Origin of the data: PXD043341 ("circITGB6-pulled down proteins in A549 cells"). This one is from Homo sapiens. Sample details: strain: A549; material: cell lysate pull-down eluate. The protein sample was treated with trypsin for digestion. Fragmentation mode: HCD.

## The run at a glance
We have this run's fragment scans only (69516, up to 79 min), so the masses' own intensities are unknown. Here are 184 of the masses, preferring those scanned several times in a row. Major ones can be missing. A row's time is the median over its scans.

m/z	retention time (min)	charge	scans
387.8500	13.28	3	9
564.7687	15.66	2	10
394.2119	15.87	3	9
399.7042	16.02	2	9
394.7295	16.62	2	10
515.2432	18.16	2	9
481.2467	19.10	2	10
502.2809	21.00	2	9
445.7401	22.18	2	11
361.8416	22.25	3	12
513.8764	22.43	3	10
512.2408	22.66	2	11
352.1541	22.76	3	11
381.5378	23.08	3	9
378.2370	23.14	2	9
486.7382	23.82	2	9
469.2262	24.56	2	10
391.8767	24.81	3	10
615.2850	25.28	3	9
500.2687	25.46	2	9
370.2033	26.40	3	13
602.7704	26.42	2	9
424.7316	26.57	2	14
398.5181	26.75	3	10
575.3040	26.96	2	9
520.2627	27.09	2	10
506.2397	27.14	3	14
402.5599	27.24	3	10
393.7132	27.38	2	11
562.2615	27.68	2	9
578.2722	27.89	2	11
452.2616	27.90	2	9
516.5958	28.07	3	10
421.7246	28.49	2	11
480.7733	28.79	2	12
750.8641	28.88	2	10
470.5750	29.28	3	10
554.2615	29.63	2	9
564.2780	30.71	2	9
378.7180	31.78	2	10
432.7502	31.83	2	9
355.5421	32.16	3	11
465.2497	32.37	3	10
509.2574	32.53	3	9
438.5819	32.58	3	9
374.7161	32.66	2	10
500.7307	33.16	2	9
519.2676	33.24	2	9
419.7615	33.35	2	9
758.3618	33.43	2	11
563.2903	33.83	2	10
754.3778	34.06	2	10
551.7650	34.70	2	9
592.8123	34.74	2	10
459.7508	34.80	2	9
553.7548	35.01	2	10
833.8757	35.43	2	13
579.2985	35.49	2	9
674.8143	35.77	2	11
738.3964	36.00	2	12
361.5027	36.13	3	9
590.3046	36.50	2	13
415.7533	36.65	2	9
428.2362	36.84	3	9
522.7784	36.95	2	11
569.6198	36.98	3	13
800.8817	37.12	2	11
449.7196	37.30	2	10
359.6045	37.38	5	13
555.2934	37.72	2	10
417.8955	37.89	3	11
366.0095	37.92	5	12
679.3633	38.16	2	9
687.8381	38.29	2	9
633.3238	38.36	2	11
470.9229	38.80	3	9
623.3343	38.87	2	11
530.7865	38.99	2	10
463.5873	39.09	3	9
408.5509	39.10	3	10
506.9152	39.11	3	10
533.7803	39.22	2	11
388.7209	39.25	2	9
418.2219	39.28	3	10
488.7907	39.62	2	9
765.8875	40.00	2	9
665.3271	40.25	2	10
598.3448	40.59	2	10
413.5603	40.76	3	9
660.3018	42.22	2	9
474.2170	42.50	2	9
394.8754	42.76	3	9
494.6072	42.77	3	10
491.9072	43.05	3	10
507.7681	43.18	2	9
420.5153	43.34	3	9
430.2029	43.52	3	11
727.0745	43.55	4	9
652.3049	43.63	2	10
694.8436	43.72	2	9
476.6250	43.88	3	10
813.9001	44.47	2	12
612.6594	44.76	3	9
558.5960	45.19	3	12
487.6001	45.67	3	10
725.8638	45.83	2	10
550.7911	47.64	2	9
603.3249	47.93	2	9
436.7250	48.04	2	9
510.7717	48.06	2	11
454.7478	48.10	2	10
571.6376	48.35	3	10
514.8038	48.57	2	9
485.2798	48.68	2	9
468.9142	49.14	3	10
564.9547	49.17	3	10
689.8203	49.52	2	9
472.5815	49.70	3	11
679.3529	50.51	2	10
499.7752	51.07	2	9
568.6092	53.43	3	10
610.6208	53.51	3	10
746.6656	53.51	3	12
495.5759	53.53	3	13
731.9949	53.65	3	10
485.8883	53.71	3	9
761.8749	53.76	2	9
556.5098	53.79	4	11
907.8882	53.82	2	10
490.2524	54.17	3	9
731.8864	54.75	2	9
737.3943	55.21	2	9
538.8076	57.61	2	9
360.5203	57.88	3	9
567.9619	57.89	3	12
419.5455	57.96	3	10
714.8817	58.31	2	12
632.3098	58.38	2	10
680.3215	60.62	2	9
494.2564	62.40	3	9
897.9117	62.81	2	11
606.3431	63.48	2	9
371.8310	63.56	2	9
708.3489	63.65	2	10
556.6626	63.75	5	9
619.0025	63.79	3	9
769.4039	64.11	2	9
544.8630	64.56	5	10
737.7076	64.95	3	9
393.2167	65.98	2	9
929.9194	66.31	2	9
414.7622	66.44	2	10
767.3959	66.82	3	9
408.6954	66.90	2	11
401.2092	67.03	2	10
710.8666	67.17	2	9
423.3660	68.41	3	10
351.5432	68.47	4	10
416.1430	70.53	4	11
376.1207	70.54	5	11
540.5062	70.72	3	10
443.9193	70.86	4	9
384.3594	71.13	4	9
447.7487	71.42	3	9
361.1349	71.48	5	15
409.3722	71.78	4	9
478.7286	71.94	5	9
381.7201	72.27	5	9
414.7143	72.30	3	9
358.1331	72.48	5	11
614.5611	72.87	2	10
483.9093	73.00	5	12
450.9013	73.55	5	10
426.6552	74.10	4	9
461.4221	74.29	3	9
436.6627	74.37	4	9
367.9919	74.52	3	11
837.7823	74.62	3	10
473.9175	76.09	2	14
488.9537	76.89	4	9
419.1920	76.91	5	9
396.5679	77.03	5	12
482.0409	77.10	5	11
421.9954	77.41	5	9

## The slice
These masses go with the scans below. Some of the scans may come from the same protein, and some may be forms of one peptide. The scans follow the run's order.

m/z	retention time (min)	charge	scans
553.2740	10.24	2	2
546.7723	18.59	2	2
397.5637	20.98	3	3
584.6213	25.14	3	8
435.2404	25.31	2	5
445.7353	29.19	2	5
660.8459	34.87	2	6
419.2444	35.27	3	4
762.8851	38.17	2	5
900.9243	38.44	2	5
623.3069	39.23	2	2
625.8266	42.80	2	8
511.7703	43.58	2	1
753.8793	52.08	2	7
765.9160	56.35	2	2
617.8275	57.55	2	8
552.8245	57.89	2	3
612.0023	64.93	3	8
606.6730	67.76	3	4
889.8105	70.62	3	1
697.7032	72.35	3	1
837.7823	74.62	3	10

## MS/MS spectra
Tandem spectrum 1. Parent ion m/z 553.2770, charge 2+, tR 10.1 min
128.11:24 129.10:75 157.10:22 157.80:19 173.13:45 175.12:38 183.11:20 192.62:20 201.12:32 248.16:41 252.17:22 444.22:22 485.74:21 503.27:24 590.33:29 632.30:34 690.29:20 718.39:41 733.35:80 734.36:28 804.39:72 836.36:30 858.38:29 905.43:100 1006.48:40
Top hit: VTTATEQAER, secure, 99%
Ions assigned:
* 905.43 = y(8)
* 733.35 = y(6)
* 804.39 = y(7)
* 173.13 = a(2)
* 1006.48 = y(9)
* 175.12 = y(1)
* 632.30 = y(5)
* 201.12 = b(2)
* 444.22 = y(8)-H2O++
* 183.11 = b(2)-H2O

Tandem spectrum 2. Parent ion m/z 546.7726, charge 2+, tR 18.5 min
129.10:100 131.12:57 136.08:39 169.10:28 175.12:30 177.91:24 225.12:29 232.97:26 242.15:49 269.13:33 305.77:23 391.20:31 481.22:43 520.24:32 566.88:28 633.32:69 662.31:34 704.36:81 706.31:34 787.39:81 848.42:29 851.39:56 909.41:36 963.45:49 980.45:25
Top hit: LQM[Oxidation]ALEESR, secure, 99%
Ions assigned:
* 787.39 = y(7)-CH4SO
* 704.36 = y(6)
* 633.32 = y(5)
* 851.39 = y(7)
* 242.15 = b(2)
* 481.22 = y(8)-H2O++
* 520.24 = y(4)
* 391.20 = y(3)
* 175.12 = y(1)
* 225.12 = b(2)-NH3

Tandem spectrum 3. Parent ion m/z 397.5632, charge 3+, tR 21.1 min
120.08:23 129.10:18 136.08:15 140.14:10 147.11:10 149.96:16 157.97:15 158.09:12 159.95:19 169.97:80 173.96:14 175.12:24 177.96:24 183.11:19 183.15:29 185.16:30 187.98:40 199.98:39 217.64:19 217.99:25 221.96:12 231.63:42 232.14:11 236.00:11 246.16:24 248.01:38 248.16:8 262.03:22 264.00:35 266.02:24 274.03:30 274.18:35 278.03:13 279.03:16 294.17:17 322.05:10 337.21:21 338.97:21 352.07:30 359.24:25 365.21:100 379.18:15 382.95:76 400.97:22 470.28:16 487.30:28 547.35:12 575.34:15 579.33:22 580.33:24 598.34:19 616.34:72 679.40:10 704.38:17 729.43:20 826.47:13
Top hit: RHAPIEQLAR, secure, 99%
Ions assigned:
* 365.21 = b(3)
* 616.34 = y(5)
* 231.63 = b(4)++
* 487.30 = y(4)
* 359.24 = y(3)
* 175.12 = y(1)
* 246.16 = y(2)
* 337.21 = a(3)
* 729.43 = y(6)
* 598.34 = y(5)-H2O
* 183.11 = b(3)++
* 704.38 = b(6)
* 294.17 = b(2)
* 470.28 = y(4)-NH3
* 575.34 = b(5)
* 826.47 = y(7)
* 158.09 = y(1)-NH3

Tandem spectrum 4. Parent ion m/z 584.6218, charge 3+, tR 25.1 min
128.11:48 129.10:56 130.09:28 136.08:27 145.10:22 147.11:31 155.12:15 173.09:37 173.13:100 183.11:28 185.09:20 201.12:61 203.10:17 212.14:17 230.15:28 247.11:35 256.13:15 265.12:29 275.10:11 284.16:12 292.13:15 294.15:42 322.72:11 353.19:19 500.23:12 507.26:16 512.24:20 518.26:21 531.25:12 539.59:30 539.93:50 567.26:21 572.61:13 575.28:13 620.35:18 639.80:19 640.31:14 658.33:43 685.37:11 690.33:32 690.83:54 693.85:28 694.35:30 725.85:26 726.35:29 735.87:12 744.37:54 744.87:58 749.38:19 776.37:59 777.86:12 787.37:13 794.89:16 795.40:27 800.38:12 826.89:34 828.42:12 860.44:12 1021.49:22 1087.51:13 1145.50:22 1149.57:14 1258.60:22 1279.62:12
Top hit: VTTATEQAEREEIM[Oxidation]K, secure, 99%
Ions assigned:
* 173.13 = a(2)
* 201.12 = b(2)
* 776.37 = y(13)++
* 744.87 = y(13)-CH4SO++ isotope
* 129.10 = y(1)-H2O
* 744.37 = y(13)-CH4SO++
* 658.33 = y(11)-CH4SO++
* 294.15 = y(2)
* 826.89 = y(14)++
* 690.33 = y(11)++
* 147.11 = y(1)
* 694.35 = y(12)-CH4SO++ isotope
* 726.35 = y(12)++ isotope
* 183.11 = b(2)-H2O
* 230.15 = y(2)-CH4SO
* 693.85 = y(12)-CH4SO++
* 130.09 = y(1)-NH3
* 795.40 = y(14)-CH4SO++ isotope
* 725.85 = y(12)++
* 1021.49 = y(8)
* 518.26 = y(4)-H2O
* 639.80 = y(10)++
* 794.89 = y(14)-CH4SO++
* 1149.57 = y(9)
* 575.28 = y(9)++
* 284.16 = b(3)-H2O

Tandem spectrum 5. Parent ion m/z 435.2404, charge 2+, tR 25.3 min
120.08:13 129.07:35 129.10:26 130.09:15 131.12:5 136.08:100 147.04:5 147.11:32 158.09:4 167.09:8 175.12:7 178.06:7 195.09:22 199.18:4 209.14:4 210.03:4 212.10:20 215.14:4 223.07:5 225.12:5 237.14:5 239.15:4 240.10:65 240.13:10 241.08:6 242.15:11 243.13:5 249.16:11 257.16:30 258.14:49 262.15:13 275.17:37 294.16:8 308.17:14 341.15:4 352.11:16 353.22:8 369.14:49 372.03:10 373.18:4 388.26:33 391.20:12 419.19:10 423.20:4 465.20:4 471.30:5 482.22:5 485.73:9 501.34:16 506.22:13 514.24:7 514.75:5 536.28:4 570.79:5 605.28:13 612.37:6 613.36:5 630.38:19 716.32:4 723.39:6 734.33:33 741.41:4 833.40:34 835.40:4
Top hit: [Gln->pyro-Glu]-QQELIQK, secure, 99%
Ions assigned:
* 240.10 = b(2)
* 258.14 = y(2)-NH3
* 369.14 = b(3)
* 275.17 = y(2)
* 388.26 = y(3)
* 147.11 = y(1)
* 257.16 = y(2)-H2O
* 129.10 = y(1)-H2O
* 212.10 = a(2)
* 630.38 = y(5)
* 501.34 = y(4)
* 352.11 = b(3)-NH3
* 130.09 = y(1)-NH3
* 242.15 = int. IQ
* 612.37 = y(5)-H2O
* 223.07 = b(2)-NH3
* 243.13 = int. EL
* 482.22 = b(4)
* 613.36 = y(5)-NH3
* 225.12 = int. EL-H2O
* 215.14 = int. EL-CO
* 341.15 = a(3)
* 465.20 = b(4)-NH3
* 741.41 = y(6)-NH3
Probably mixed in: YLGHVEVDESR, 3+, precursor 435.21. Ions: y(1) 175.12, y(2) 262.15, y(3) 391.20, y(4) 506.22, y(6) 734.33, y(7) 833.40

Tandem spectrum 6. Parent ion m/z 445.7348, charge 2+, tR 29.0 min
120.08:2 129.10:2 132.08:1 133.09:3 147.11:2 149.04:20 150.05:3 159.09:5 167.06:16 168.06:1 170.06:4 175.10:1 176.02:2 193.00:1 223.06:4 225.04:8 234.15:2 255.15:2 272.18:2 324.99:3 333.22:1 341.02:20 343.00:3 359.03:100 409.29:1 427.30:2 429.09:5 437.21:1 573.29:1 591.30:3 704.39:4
Top hit: WLEEVSK, probable, 90%
Ions assigned:
* 159.09 = imm(W)
* 704.39 = y(6)
* 591.30 = y(5)
* 129.10 = y(1)-H2O
* 272.18 = a(2)
* 147.11 = y(1)
* 234.15 = y(2)
* 573.29 = y(5)-H2O
* 333.22 = y(3)

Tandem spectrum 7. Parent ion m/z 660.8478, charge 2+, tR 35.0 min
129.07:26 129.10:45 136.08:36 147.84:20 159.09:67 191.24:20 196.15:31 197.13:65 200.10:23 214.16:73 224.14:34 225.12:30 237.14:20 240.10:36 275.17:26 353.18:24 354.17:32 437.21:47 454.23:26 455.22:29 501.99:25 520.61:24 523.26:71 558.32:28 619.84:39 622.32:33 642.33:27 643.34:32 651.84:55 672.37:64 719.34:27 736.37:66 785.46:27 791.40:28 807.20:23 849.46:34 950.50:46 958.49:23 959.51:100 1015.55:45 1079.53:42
Top hit: QLETINVTM[Oxidation]AGK, secure, 99%
Ions assigned:
* 214.16 = a(2)
* 523.26 = y(5)
* 736.37 = y(7)
* 672.37 = y(7)-CH4SO
* 651.84 = p-H2O++
* 950.50 = y(9)
* 129.10 = y(1)-H2O
* 1079.53 = y(10)
* 849.46 = y(8)
* 224.14 = b(2)-H2O
* 622.32 = y(6)
* 354.17 = b(3)-NH3
* 225.12 = b(2)-NH3
* 455.22 = b(4)-NH3
* 558.32 = y(6)-CH4SO
* 785.46 = y(8)-CH4SO
* 719.34 = y(7)-NH3
* 129.07 = int. AG
* 275.17 = y(3)
* 454.23 = b(4)-H2O
* 353.18 = b(3)-H2O

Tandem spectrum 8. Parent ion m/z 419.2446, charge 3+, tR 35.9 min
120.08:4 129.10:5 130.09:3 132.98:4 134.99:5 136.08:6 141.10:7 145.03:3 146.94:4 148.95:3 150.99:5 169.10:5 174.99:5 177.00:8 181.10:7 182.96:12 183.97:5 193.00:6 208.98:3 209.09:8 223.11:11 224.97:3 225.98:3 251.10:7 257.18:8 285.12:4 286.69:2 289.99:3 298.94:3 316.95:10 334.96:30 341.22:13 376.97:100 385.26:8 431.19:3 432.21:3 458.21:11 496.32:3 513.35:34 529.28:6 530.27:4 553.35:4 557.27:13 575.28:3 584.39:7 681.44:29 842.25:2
Top hit: QPSYVPAPLRK, probable, 90%
Ions assigned:
* 513.35 = y(4)
* 681.44 = y(6)
* 341.22 = y(6)++
* 557.27 = b(5)-H2O
* 458.21 = b(4)-H2O
* 209.09 = b(2)-NH3
* 257.18 = y(4)++
* 584.39 = y(5)
* 136.08 = imm(Y)
* 129.10 = y(1)-H2O
* 575.28 = b(5)
* 496.32 = y(4)-NH3
* 130.09 = y(1)-NH3

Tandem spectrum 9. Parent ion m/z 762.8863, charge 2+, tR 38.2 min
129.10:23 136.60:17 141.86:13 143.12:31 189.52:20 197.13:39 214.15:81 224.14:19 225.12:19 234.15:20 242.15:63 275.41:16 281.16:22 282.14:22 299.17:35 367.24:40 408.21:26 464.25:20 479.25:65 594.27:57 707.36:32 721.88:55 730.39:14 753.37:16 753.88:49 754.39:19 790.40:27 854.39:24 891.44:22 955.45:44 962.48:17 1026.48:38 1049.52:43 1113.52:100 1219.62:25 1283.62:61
Top hit: QLGISATM[Oxidation]LN[Deamidated]ASSSK, secure, 99%
Ions assigned:
* 1113.52 = y(11)
* 214.15 = a(2)
* 479.25 = y(5)
* 242.15 = b(2)
* 1283.62 = y(13)
* 594.27 = y(6)
* 753.88 = p-H2O++
* 955.45 = y(9)
* 1049.52 = y(11)-CH4SO
* 1026.48 = y(10)
* 299.17 = b(3)
* 707.36 = y(7)
* 790.40 = y(8)-CH4SO
* 408.21 = y(4)
* 1219.62 = y(13)-CH4SO
* 854.39 = y(8)
* 129.10 = y(1)-H2O
* 281.16 = b(3)-H2O
* 282.14 = b(3)-NH3
* 234.15 = y(2)
* 224.14 = b(2)-H2O
* 225.12 = b(2)-NH3
* 962.48 = y(10)-CH4SO

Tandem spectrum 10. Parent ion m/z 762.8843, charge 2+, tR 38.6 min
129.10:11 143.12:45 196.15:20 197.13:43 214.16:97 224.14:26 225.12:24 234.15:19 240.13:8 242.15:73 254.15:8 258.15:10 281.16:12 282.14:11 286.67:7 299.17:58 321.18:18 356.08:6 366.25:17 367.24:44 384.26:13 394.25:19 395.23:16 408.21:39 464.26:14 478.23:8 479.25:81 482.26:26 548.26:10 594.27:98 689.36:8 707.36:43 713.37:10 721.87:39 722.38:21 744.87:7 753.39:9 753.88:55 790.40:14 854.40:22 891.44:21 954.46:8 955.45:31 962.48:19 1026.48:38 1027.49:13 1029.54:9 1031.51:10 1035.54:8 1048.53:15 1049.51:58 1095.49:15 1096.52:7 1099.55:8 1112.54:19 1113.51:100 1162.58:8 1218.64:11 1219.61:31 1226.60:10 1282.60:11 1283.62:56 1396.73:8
Same precursor as scan 9 and at about the same time. Shared peaks include scan 9's y(5), y(6), y(7), y(8), y(9), y(10), y(11) and y(13).
Top hit: QLGISATM[Oxidation]LN[Deamidated]ASSSK, secure, 99%
Ions assigned:
* 1113.51 = y(11)
* 594.27 = y(6)
* 214.16 = a(2)
* 479.25 = y(5)
* 242.15 = b(2)
* 299.17 = b(3)
* 1049.51 = y(11)-CH4SO
* 1283.62 = y(13)
* 753.88 = p-H2O++
* 707.36 = y(7)
* 408.21 = y(4)
* 1026.48 = y(10)
* 1219.61 = y(13)-CH4SO
* 955.45 = y(9)
* 482.26 = b(5)-NH3
* 224.14 = b(2)-H2O
* 225.12 = b(2)-NH3
* 854.40 = y(8)
* 891.44 = y(9)-CH4SO
* 234.15 = y(2)
* 962.48 = y(10)-CH4SO
* 394.25 = b(4)-H2O
* 321.18 = y(3)
* 395.23 = b(4)-NH3
* 1095.49 = y(11)-H2O
* 790.40 = y(8)-CH4SO
* 281.16 = b(3)-H2O
* 129.10 = y(1)-H2O
* 282.14 = b(3)-NH3
* 258.15 = int. GIS
* 1226.60 = y(12)
* 548.26 = y(11)-H2O++
* 1099.55 = b(11)-H2O
* 478.23 = y(9)++
* 689.36 = y(7)-H2O

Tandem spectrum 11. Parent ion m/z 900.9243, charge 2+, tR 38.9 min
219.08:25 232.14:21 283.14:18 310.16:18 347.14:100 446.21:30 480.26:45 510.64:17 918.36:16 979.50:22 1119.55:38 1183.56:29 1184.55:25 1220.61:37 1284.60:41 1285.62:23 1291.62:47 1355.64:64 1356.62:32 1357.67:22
Top hit: M[Oxidation]AQVATGM[Oxidation]GSNQITFGR, secure, 99%
Ions assigned:
* 347.14 = b(3)
* 1355.64 = y(13)
* 480.26 = y(4)
* 1284.60 = y(12)
* 1119.55 = y(11)-CH4SO
* 1220.61 = y(12)-CH4SO
* 446.21 = b(4)
* 1183.56 = y(11)
* 219.08 = b(2)
* 979.50 = y(9)
* 232.14 = y(2)
* 283.14 = b(3)-CH4SO

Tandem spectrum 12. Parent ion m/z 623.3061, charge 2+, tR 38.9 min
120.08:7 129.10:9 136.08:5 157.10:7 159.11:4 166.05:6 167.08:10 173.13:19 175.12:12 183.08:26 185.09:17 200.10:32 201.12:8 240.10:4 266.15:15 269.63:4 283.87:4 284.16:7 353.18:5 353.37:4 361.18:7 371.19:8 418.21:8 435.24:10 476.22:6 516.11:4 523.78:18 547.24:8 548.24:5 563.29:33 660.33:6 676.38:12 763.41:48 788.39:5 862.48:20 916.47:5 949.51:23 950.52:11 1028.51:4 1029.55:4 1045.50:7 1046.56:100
Top hit: SLEQQLADADR, probable, 90%
Ions assigned:
* 173.13 = a(2)
* 175.12 = y(1)
* 201.12 = b(2)
* 547.24 = y(5)
* 361.18 = y(3)
* 1045.50 = y(9)
* 660.33 = y(6)
* 476.22 = y(4)
* 788.39 = y(7)
* 916.47 = y(8)
Probably mixed in: AQPSVSLGAPYR, 2+, precursor 623.33. Ions: b(2) 200.10, y(3) 435.24, y(6) 676.38, y(7) 763.41, y(8) 862.48, y(10) 1046.56

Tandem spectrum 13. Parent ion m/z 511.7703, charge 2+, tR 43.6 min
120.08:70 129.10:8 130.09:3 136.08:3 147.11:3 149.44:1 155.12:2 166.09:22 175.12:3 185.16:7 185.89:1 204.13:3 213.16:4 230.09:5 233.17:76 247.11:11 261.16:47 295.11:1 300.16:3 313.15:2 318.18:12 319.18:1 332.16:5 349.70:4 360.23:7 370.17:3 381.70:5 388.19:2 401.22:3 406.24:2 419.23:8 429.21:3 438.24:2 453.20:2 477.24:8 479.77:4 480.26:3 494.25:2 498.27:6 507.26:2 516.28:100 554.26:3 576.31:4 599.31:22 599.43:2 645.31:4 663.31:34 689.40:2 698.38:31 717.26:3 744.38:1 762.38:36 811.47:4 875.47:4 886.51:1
Top hit: FLVM[Oxidation]PTGGGK, secure, 99%
Ions assigned:
* 516.28 = y(6)
* 233.17 = a(2)
* 120.08 = imm(F)
* 261.16 = b(2)
* 762.38 = b(7)
* 663.31 = y(7)
* 698.38 = y(8)-CH4SO
* 599.31 = y(7)-CH4SO
* 318.18 = y(4)
* 247.11 = int. VM[Oxidation]
* 419.23 = y(5)
* 129.10 = y(1)-H2O
* 185.16 = int. LV-CO
* 360.23 = b(3)
* 498.27 = y(6)-H2O
* 381.70 = y(8)++
* 332.16 = y(7)++
* 479.77 = p-CH4SO++
* 875.47 = y(9)
* 811.47 = y(9)-CH4SO
* 349.70 = y(8)-CH4SO++
* 645.31 = y(7)-H2O
* 213.16 = int. LV
* 204.13 = y(2)
* 147.11 = y(1)
* 130.09 = y(1)-NH3
* 370.17 = int. PTGGG
* 401.22 = y(5)-H2O
* 300.16 = y(7)-CH4SO++
* 313.15 = int. PTGG
* 438.24 = y(9)++
* 507.26 = b(4)
* 406.24 = y(9)-CH4SO++
* 744.38 = b(7)-H2O

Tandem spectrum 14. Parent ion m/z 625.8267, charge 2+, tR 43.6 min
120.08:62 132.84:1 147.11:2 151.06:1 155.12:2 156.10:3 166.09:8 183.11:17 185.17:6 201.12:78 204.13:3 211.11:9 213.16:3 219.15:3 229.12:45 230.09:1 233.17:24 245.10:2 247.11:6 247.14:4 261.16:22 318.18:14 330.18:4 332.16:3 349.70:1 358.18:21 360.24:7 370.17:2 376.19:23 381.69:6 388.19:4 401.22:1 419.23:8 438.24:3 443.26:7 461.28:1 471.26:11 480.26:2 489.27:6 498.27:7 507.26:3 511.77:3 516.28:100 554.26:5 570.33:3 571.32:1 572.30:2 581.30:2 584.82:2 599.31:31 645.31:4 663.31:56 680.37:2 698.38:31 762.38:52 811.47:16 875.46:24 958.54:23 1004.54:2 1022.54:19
Relative to scan 13, the neutral mass is about 228.11 Da heavier. Recurring here: that scan's y(4), y(5), y(6), y(7), y(7)++, y(8)++, y(9) and y(9)++. Moved by the same mass: scan 13's b(2) to 489.27 (b(4) here).
Top hit: EVFLVM[Oxidation]PTGGGK, secure, 99%
Ions assigned:
* 516.28 = y(6)
* 201.12 = a(2)
* 120.08 = imm(F)
* 663.31 = y(7)
* 762.38 = y(8)
* 229.12 = b(2)
* 599.31 = y(7)-CH4SO
* 698.38 = y(8)-CH4SO
* 875.46 = y(9)
* 958.54 = y(10)-CH4SO
* 376.19 = b(3)
* 261.16 = y(3)
* 358.18 = b(3)-H2O
* 1022.54 = y(10)
* 811.47 = y(9)-CH4SO
* 318.18 = y(4)
* 471.26 = b(4)-H2O
* 211.11 = b(2)-H2O
* 419.23 = y(5)
* 498.27 = y(6)-H2O
* 489.27 = b(4)
* 381.69 = y(8)++
* 247.11 = int. VM[Oxidation]
* 185.17 = int. LV-CO
* 247.14 = int. VF
* 645.31 = y(7)-H2O
* 511.77 = y(10)++
* 213.16 = int. LV
* 204.13 = y(2)
* 507.26 = int. FLVM[Oxidation]
* 438.24 = y(9)++
* 219.15 = int. VF-CO
* 570.33 = b(5)-H2O
* 332.16 = y(7)++
* 245.10 = int. M[Oxidation]P
* 370.17 = int. PTGGG
* 147.11 = y(1)
* 461.28 = a(4)
* 401.22 = y(5)-H2O
* 349.70 = y(8)-CH4SO++

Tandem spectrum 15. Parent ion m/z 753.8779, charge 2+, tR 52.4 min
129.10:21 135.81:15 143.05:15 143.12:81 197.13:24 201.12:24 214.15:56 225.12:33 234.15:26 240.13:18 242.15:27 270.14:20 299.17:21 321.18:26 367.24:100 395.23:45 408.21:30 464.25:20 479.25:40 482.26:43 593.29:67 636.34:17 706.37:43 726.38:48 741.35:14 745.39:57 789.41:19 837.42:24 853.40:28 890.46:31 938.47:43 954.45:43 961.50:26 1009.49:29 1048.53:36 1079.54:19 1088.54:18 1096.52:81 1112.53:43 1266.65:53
Relative to scan 10, this peptide measures about 18.01 Da lighter. Recurring here: that scan's y(2), y(3), y(4) and y(5).
Top hit: [Gln->pyro-Glu]-QLGISATM[Oxidation]LNASSSK, secure, 99%
Ions assigned:
* 367.24 = a(4)
* 593.29 = y(6)
* 395.23 = b(4)
* 482.26 = b(5)
* 706.37 = y(7)
* 1112.53 = y(11)
* 954.45 = y(9)
* 479.25 = y(5)
* 1048.53 = y(11)-CH4SO
* 225.12 = b(2)
* 890.46 = y(9)-CH4SO
* 408.21 = y(4)
* 853.40 = y(8)
* 234.15 = y(2)
* 961.50 = y(10)-CH4SO
* 321.18 = y(3)
* 197.13 = a(2)
* 299.17 = int. LNA
* 129.10 = y(1)-H2O
* 464.25 = b(5)-H2O
* 789.41 = y(8)-CH4SO
* 636.34 = b(7)-H2O

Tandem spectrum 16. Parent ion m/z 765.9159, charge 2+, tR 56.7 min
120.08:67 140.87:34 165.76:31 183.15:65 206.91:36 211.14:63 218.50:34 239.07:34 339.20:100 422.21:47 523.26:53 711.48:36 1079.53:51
Top hit: PLQLETINVTM[Oxidation]AGK, probable, 90%
Ions assigned:
* 339.20 = b(3)
* 183.15 = a(2)
* 211.14 = b(2)
* 523.26 = y(5)
* 1079.53 = y(10)
* 422.21 = y(4)

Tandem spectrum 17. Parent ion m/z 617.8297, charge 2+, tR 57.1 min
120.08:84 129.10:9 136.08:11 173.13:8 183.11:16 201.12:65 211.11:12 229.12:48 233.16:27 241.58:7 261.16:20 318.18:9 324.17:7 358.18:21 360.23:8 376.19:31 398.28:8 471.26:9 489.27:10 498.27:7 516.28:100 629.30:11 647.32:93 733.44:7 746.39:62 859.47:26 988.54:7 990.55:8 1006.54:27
Relative to scan 14, the neutral mass is about 15.99 Da lighter. Shared peaks include scan 14's b(2), b(3), b(4), y(3), y(4) and y(6). Shifted by that mass: that scan's y(7) to 647.32, y(8) to 746.39, y(9) to 859.47, y(10) to 1006.54.
Top hit: EVFLVMPTGGGK, secure, 99%
Ions assigned:
* 516.28 = y(6)
* 647.32 = y(7)
* 120.08 = imm(F)
* 201.12 = a(2)
* 746.39 = y(8)
* 229.12 = b(2)
* 376.19 = b(3)
* 1006.54 = y(10)
* 859.47 = y(9)
* 358.18 = b(3)-H2O
* 261.16 = y(3)
* 211.11 = b(2)-H2O
* 629.30 = y(7)-H2O
* 489.27 = b(4)
* 471.26 = b(4)-H2O
* 129.10 = y(1)-H2O
* 318.18 = y(4)
* 360.23 = int. VFL
* 988.54 = y(10)-H2O
* 498.27 = y(6)-H2O

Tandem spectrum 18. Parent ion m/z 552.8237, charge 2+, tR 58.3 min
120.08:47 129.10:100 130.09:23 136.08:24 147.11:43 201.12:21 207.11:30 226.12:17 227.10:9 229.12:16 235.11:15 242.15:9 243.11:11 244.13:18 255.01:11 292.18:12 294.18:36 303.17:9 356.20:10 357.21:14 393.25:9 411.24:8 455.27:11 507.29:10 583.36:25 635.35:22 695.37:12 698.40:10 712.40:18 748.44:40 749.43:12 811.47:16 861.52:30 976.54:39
Top hit: KDILQNVFK, secure, 99%
Ions assigned:
* 129.10 = y(1)-H2O
* 120.08 = imm(F)
* 147.11 = y(1)
* 748.44 = y(6)
* 976.54 = y(8)
* 294.18 = y(2)
* 861.52 = y(7)
* 130.09 = y(1)-NH3
* 635.35 = y(5)
* 201.12 = int. DI-CO
* 244.13 = b(2)
* 712.40 = b(6)
* 226.12 = b(2)-H2O
* 229.12 = int. DI
* 811.47 = b(7)
* 357.21 = b(3)
* 695.37 = b(6)-NH3
* 243.11 = int. QN
* 356.20 = int. LQN
* 507.29 = y(4)
* 393.25 = y(3)
* 227.10 = b(2)-NH3
* 242.15 = int. LQ

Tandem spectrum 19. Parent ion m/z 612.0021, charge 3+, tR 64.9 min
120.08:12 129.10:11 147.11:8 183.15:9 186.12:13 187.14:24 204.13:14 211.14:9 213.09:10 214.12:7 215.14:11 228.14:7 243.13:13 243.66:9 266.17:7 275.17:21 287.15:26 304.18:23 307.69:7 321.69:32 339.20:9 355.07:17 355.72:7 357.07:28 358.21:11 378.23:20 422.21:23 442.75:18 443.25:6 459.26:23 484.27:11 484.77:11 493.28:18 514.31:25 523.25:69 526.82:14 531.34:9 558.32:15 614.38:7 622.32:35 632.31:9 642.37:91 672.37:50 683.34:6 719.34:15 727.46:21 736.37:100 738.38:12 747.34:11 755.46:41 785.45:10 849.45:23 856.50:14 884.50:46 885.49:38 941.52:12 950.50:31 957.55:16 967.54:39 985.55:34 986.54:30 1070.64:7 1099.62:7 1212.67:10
Relative to scan 16, the neutral mass is about 303.17 Da heavier. The peaks in common include that scan's y(4) and y(5). Shifted by that mass: that scan's b(2) to 514.31 (b(4) here), b(3) to 642.37 (b(5) here).
Top hit: FRPLQLETINVTM[Oxidation]AGK, secure, 99%
Ions assigned:
* 736.37 = y(7)
* 642.37 = b(5)
* 523.25 = y(5)
* 672.37 = y(7)-CH4SO
* 884.50 = b(7)
* 755.46 = b(6)
* 967.54 = b(8)-H2O
* 622.32 = y(6)
* 985.55 = b(8)
* 321.69 = b(5)++
* 950.50 = y(9)
* 287.15 = b(2)-NH3
* 514.31 = b(4)
* 187.14 = int. TI-CO
* 849.45 = y(8)
* 304.18 = b(2)
* 459.26 = y(5)-CH4SO
* 422.21 = y(4)
* 275.17 = y(3)
* 727.46 = a(6)
* 378.23 = b(6)++
* 493.28 = b(8)++
* 442.75 = b(7)++
* 957.55 = a(8)
* 558.32 = y(6)-CH4SO
* 719.34 = y(7)-NH3
* 204.13 = y(2)
* 856.50 = a(7)
* 186.12 = y(2)-H2O
* 243.13 = int. LE
* 120.08 = imm(F)
* 129.10 = y(1)-H2O
* 215.14 = int. TI
* 358.21 = y(4)-CH4SO
* 484.77 = b(8)-H2O++ isotope
* 484.27 = b(8)-H2O++
* 1212.67 = b(10)
* 785.45 = y(8)-CH4SO
* 339.20 = int. PLQ
* 183.15 = int. PL-CO
* 211.14 = int. PL
* 147.11 = y(1)
* 214.12 = int. NV
* 614.38 = a(5)
* 228.14 = int. IN

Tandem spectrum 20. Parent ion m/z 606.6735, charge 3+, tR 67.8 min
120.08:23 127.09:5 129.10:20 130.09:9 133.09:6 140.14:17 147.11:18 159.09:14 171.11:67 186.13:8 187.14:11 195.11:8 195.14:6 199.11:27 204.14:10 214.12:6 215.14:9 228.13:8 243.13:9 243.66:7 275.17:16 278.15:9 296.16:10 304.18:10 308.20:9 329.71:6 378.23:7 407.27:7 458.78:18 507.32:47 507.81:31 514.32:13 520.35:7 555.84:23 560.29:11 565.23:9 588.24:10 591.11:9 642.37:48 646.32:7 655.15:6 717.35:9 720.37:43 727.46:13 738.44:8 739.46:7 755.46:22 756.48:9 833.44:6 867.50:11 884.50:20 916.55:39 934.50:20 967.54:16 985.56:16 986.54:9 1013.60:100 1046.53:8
Relative to scan 19, this peptide measures about 15.99 Da lighter. Recurring here: scan 19's b(5), b(6), b(6)++, b(7), b(8), y(1), y(2) and y(3). Shifted by that mass: that scan's y(7) to 720.37, y(9) to 934.50.
Top hit: FRPLQLETINVTMAGK, probable, 90%
Ions assigned:
* 642.37 = b(5)
* 720.37 = y(7)
* 120.08 = imm(F)
* 755.46 = b(6)
* 884.50 = b(7)
* 934.50 = y(9)
* 129.10 = y(1)-H2O
* 147.11 = y(1)
* 985.56 = b(8)
* 275.17 = y(3)
* 967.54 = b(8)-H2O
* 727.46 = a(6)
* 514.32 = b(4)
* 204.14 = y(2)
* 304.18 = b(2)
* 130.09 = y(1)-NH3
* 186.13 = y(2)-H2O
* 1046.53 = y(10)-NH3
* 738.44 = b(6)-NH3
* 378.23 = b(6)++
* 833.44 = y(8)

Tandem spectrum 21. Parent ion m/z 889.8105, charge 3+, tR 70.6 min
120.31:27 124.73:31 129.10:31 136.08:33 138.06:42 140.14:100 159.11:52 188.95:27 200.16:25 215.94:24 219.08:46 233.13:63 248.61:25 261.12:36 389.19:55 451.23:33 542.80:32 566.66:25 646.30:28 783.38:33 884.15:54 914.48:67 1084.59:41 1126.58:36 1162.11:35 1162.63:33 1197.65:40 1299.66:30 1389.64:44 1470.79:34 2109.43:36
Top hit: RQFPNASLIGLTATATNHVLTDAQK, uncertain, 60%
Ions assigned:
* 914.48 = b(8)
* 884.15 = p-NH3+++
* 1084.59 = b(10)
* 1197.65 = y(11)
* 1126.58 = y(10)
* 1470.79 = b(14)
* 783.38 = b(7)-H2O
* 542.80 = b(10)++
* 129.10 = y(1)-H2O

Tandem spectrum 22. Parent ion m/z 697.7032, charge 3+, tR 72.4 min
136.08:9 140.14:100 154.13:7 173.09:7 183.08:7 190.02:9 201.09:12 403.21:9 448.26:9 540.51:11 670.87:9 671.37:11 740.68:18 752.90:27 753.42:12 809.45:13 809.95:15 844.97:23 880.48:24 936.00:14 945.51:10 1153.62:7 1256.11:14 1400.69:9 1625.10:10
Top hit: SLNGTIENLKEELKSMQR via the M+1 peak, uncertain, 55%
Ions assigned:
* 752.90 = y(12)++
* 809.95 = y(13)++ isotope
* 809.45 = y(13)++
* 945.51 = y(16)++

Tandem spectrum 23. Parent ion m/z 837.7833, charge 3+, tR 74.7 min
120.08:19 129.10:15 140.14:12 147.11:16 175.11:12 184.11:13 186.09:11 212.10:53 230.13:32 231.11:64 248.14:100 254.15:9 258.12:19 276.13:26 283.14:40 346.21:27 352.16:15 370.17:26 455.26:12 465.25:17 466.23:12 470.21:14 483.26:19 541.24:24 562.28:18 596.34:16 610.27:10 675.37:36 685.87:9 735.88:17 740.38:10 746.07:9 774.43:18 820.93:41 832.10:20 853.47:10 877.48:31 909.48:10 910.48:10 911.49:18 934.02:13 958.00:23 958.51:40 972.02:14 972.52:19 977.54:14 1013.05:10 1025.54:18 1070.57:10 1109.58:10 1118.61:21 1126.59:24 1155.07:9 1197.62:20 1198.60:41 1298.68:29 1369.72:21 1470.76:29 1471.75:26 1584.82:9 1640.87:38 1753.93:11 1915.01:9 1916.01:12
Top hit: QFPNASLIGLTATATNHVLTDAQK, secure, 99%
Ions assigned:
* 248.14 = a(2)
* 212.10 = int. PN
* 820.93 = y(16)++
* 283.14 = int. PNA
* 1640.87 = y(16)
* 675.37 = y(6)
* 877.48 = y(17)++
* 1298.68 = y(12)
* 1470.76 = y(14)
* 346.21 = y(3)
* 276.13 = b(2)
* 370.17 = int. PNAS
* 541.24 = b(5)-NH3
* 1126.59 = y(10)
* 1118.61 = y(22)++
* 1369.72 = y(13)
* 1197.62 = y(11)
* 832.10 = p-NH3+++
* 120.08 = imm(F)
* 483.26 = int. PNASL
* 258.12 = b(2)-H2O
* 774.43 = y(7)
* 911.49 = y(8)
* 1025.54 = y(9)
* 562.28 = y(5)
* 735.88 = y(14)++
* 596.34 = int. PNASLI
* 147.11 = y(1)
* 129.10 = y(1)-H2O
* 470.21 = b(4)-NH3
* 977.54 = y(19)++
* 184.11 = int. PN-CO
* 934.02 = y(18)++
* 1753.93 = y(17)
* 1109.58 = y(22)-H2O++
* 910.48 = b(9)-H2O
* 740.38 = b(7)-H2O
* 1013.05 = y(20)++
* 853.47 = b(8)-H2O
* 746.07 = y(22)+++

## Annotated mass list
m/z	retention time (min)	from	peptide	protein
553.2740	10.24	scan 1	VTTATEQAER	NUMB
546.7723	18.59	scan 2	LQM[Oxidation]ALEESR	EPN2
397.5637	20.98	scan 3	RHAPIEQLAR	NUMB
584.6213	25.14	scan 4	VTTATEQAEREEIM[Oxidation]K	NUMB
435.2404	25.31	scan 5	[Gln->pyro-Glu]-QQELIQK	RECQL
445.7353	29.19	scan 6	WLEEVSK	NUMB
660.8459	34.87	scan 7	QLETINVTM[Oxidation]AGK	RECQL
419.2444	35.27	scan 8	QPSYVPAPLRK	LMO7
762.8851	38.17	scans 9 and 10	QLGISATM[Oxidation]LN[Deamidated]ASSSK	RECQL
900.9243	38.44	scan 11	M[Oxidation]AQVATGM[Oxidation]GSNQITFGR	EPN2
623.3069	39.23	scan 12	SLEQQLADADR	UACA
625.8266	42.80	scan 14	EVFLVM[Oxidation]PTGGGK	RECQL
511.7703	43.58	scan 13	FLVM[Oxidation]PTGGGK	RECQL
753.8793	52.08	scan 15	[Gln->pyro-Glu]-QLGISATM[Oxidation]LNASSSK	RECQL
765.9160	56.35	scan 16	PLQLETINVTM[Oxidation]AGK	RECQL
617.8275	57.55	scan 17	EVFLVMPTGGGK	RECQL
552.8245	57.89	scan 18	KDILQNVFK	RECQL
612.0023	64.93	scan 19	FRPLQLETINVTM[Oxidation]AGK	RECQL
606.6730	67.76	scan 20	FRPLQLETINVTMAGK	RECQL
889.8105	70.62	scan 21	RQFPNASLIGLTATATNHVLTDAQK (uncertain)	RECQL, if the peptide is right
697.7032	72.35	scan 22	SLNGTIENLKEELKSMQR via the M+1 peak (uncertain)	UACA, if the peptide is right
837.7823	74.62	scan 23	QFPNASLIGLTATATNHVLTDAQK	RECQL

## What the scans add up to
- Scans 1, 3, 4 and 6: 4 peptides of Protein numb homolog (NUMB, P49757). These scans cover residues 197-211, 264-273 and 443-449 of its 651 residues.
- Scans 2 and 11: 2 peptides of Epsin-2 (EPN2, O95208). These scans cover residues 154-170 and 305-313 of its 641 residues.
- Scans 5, 7, 9, 10, 13, 14, 15, 16, 17, 18, 19, 20 and 23: 9 peptides of ATP-dependent DNA helicase Q1 (RECQL, P46063). These scans cover residues 32-38, 80-88, 92-119, 153-167 and 244-267 of its 649 residues. Scan 21 may belong here too.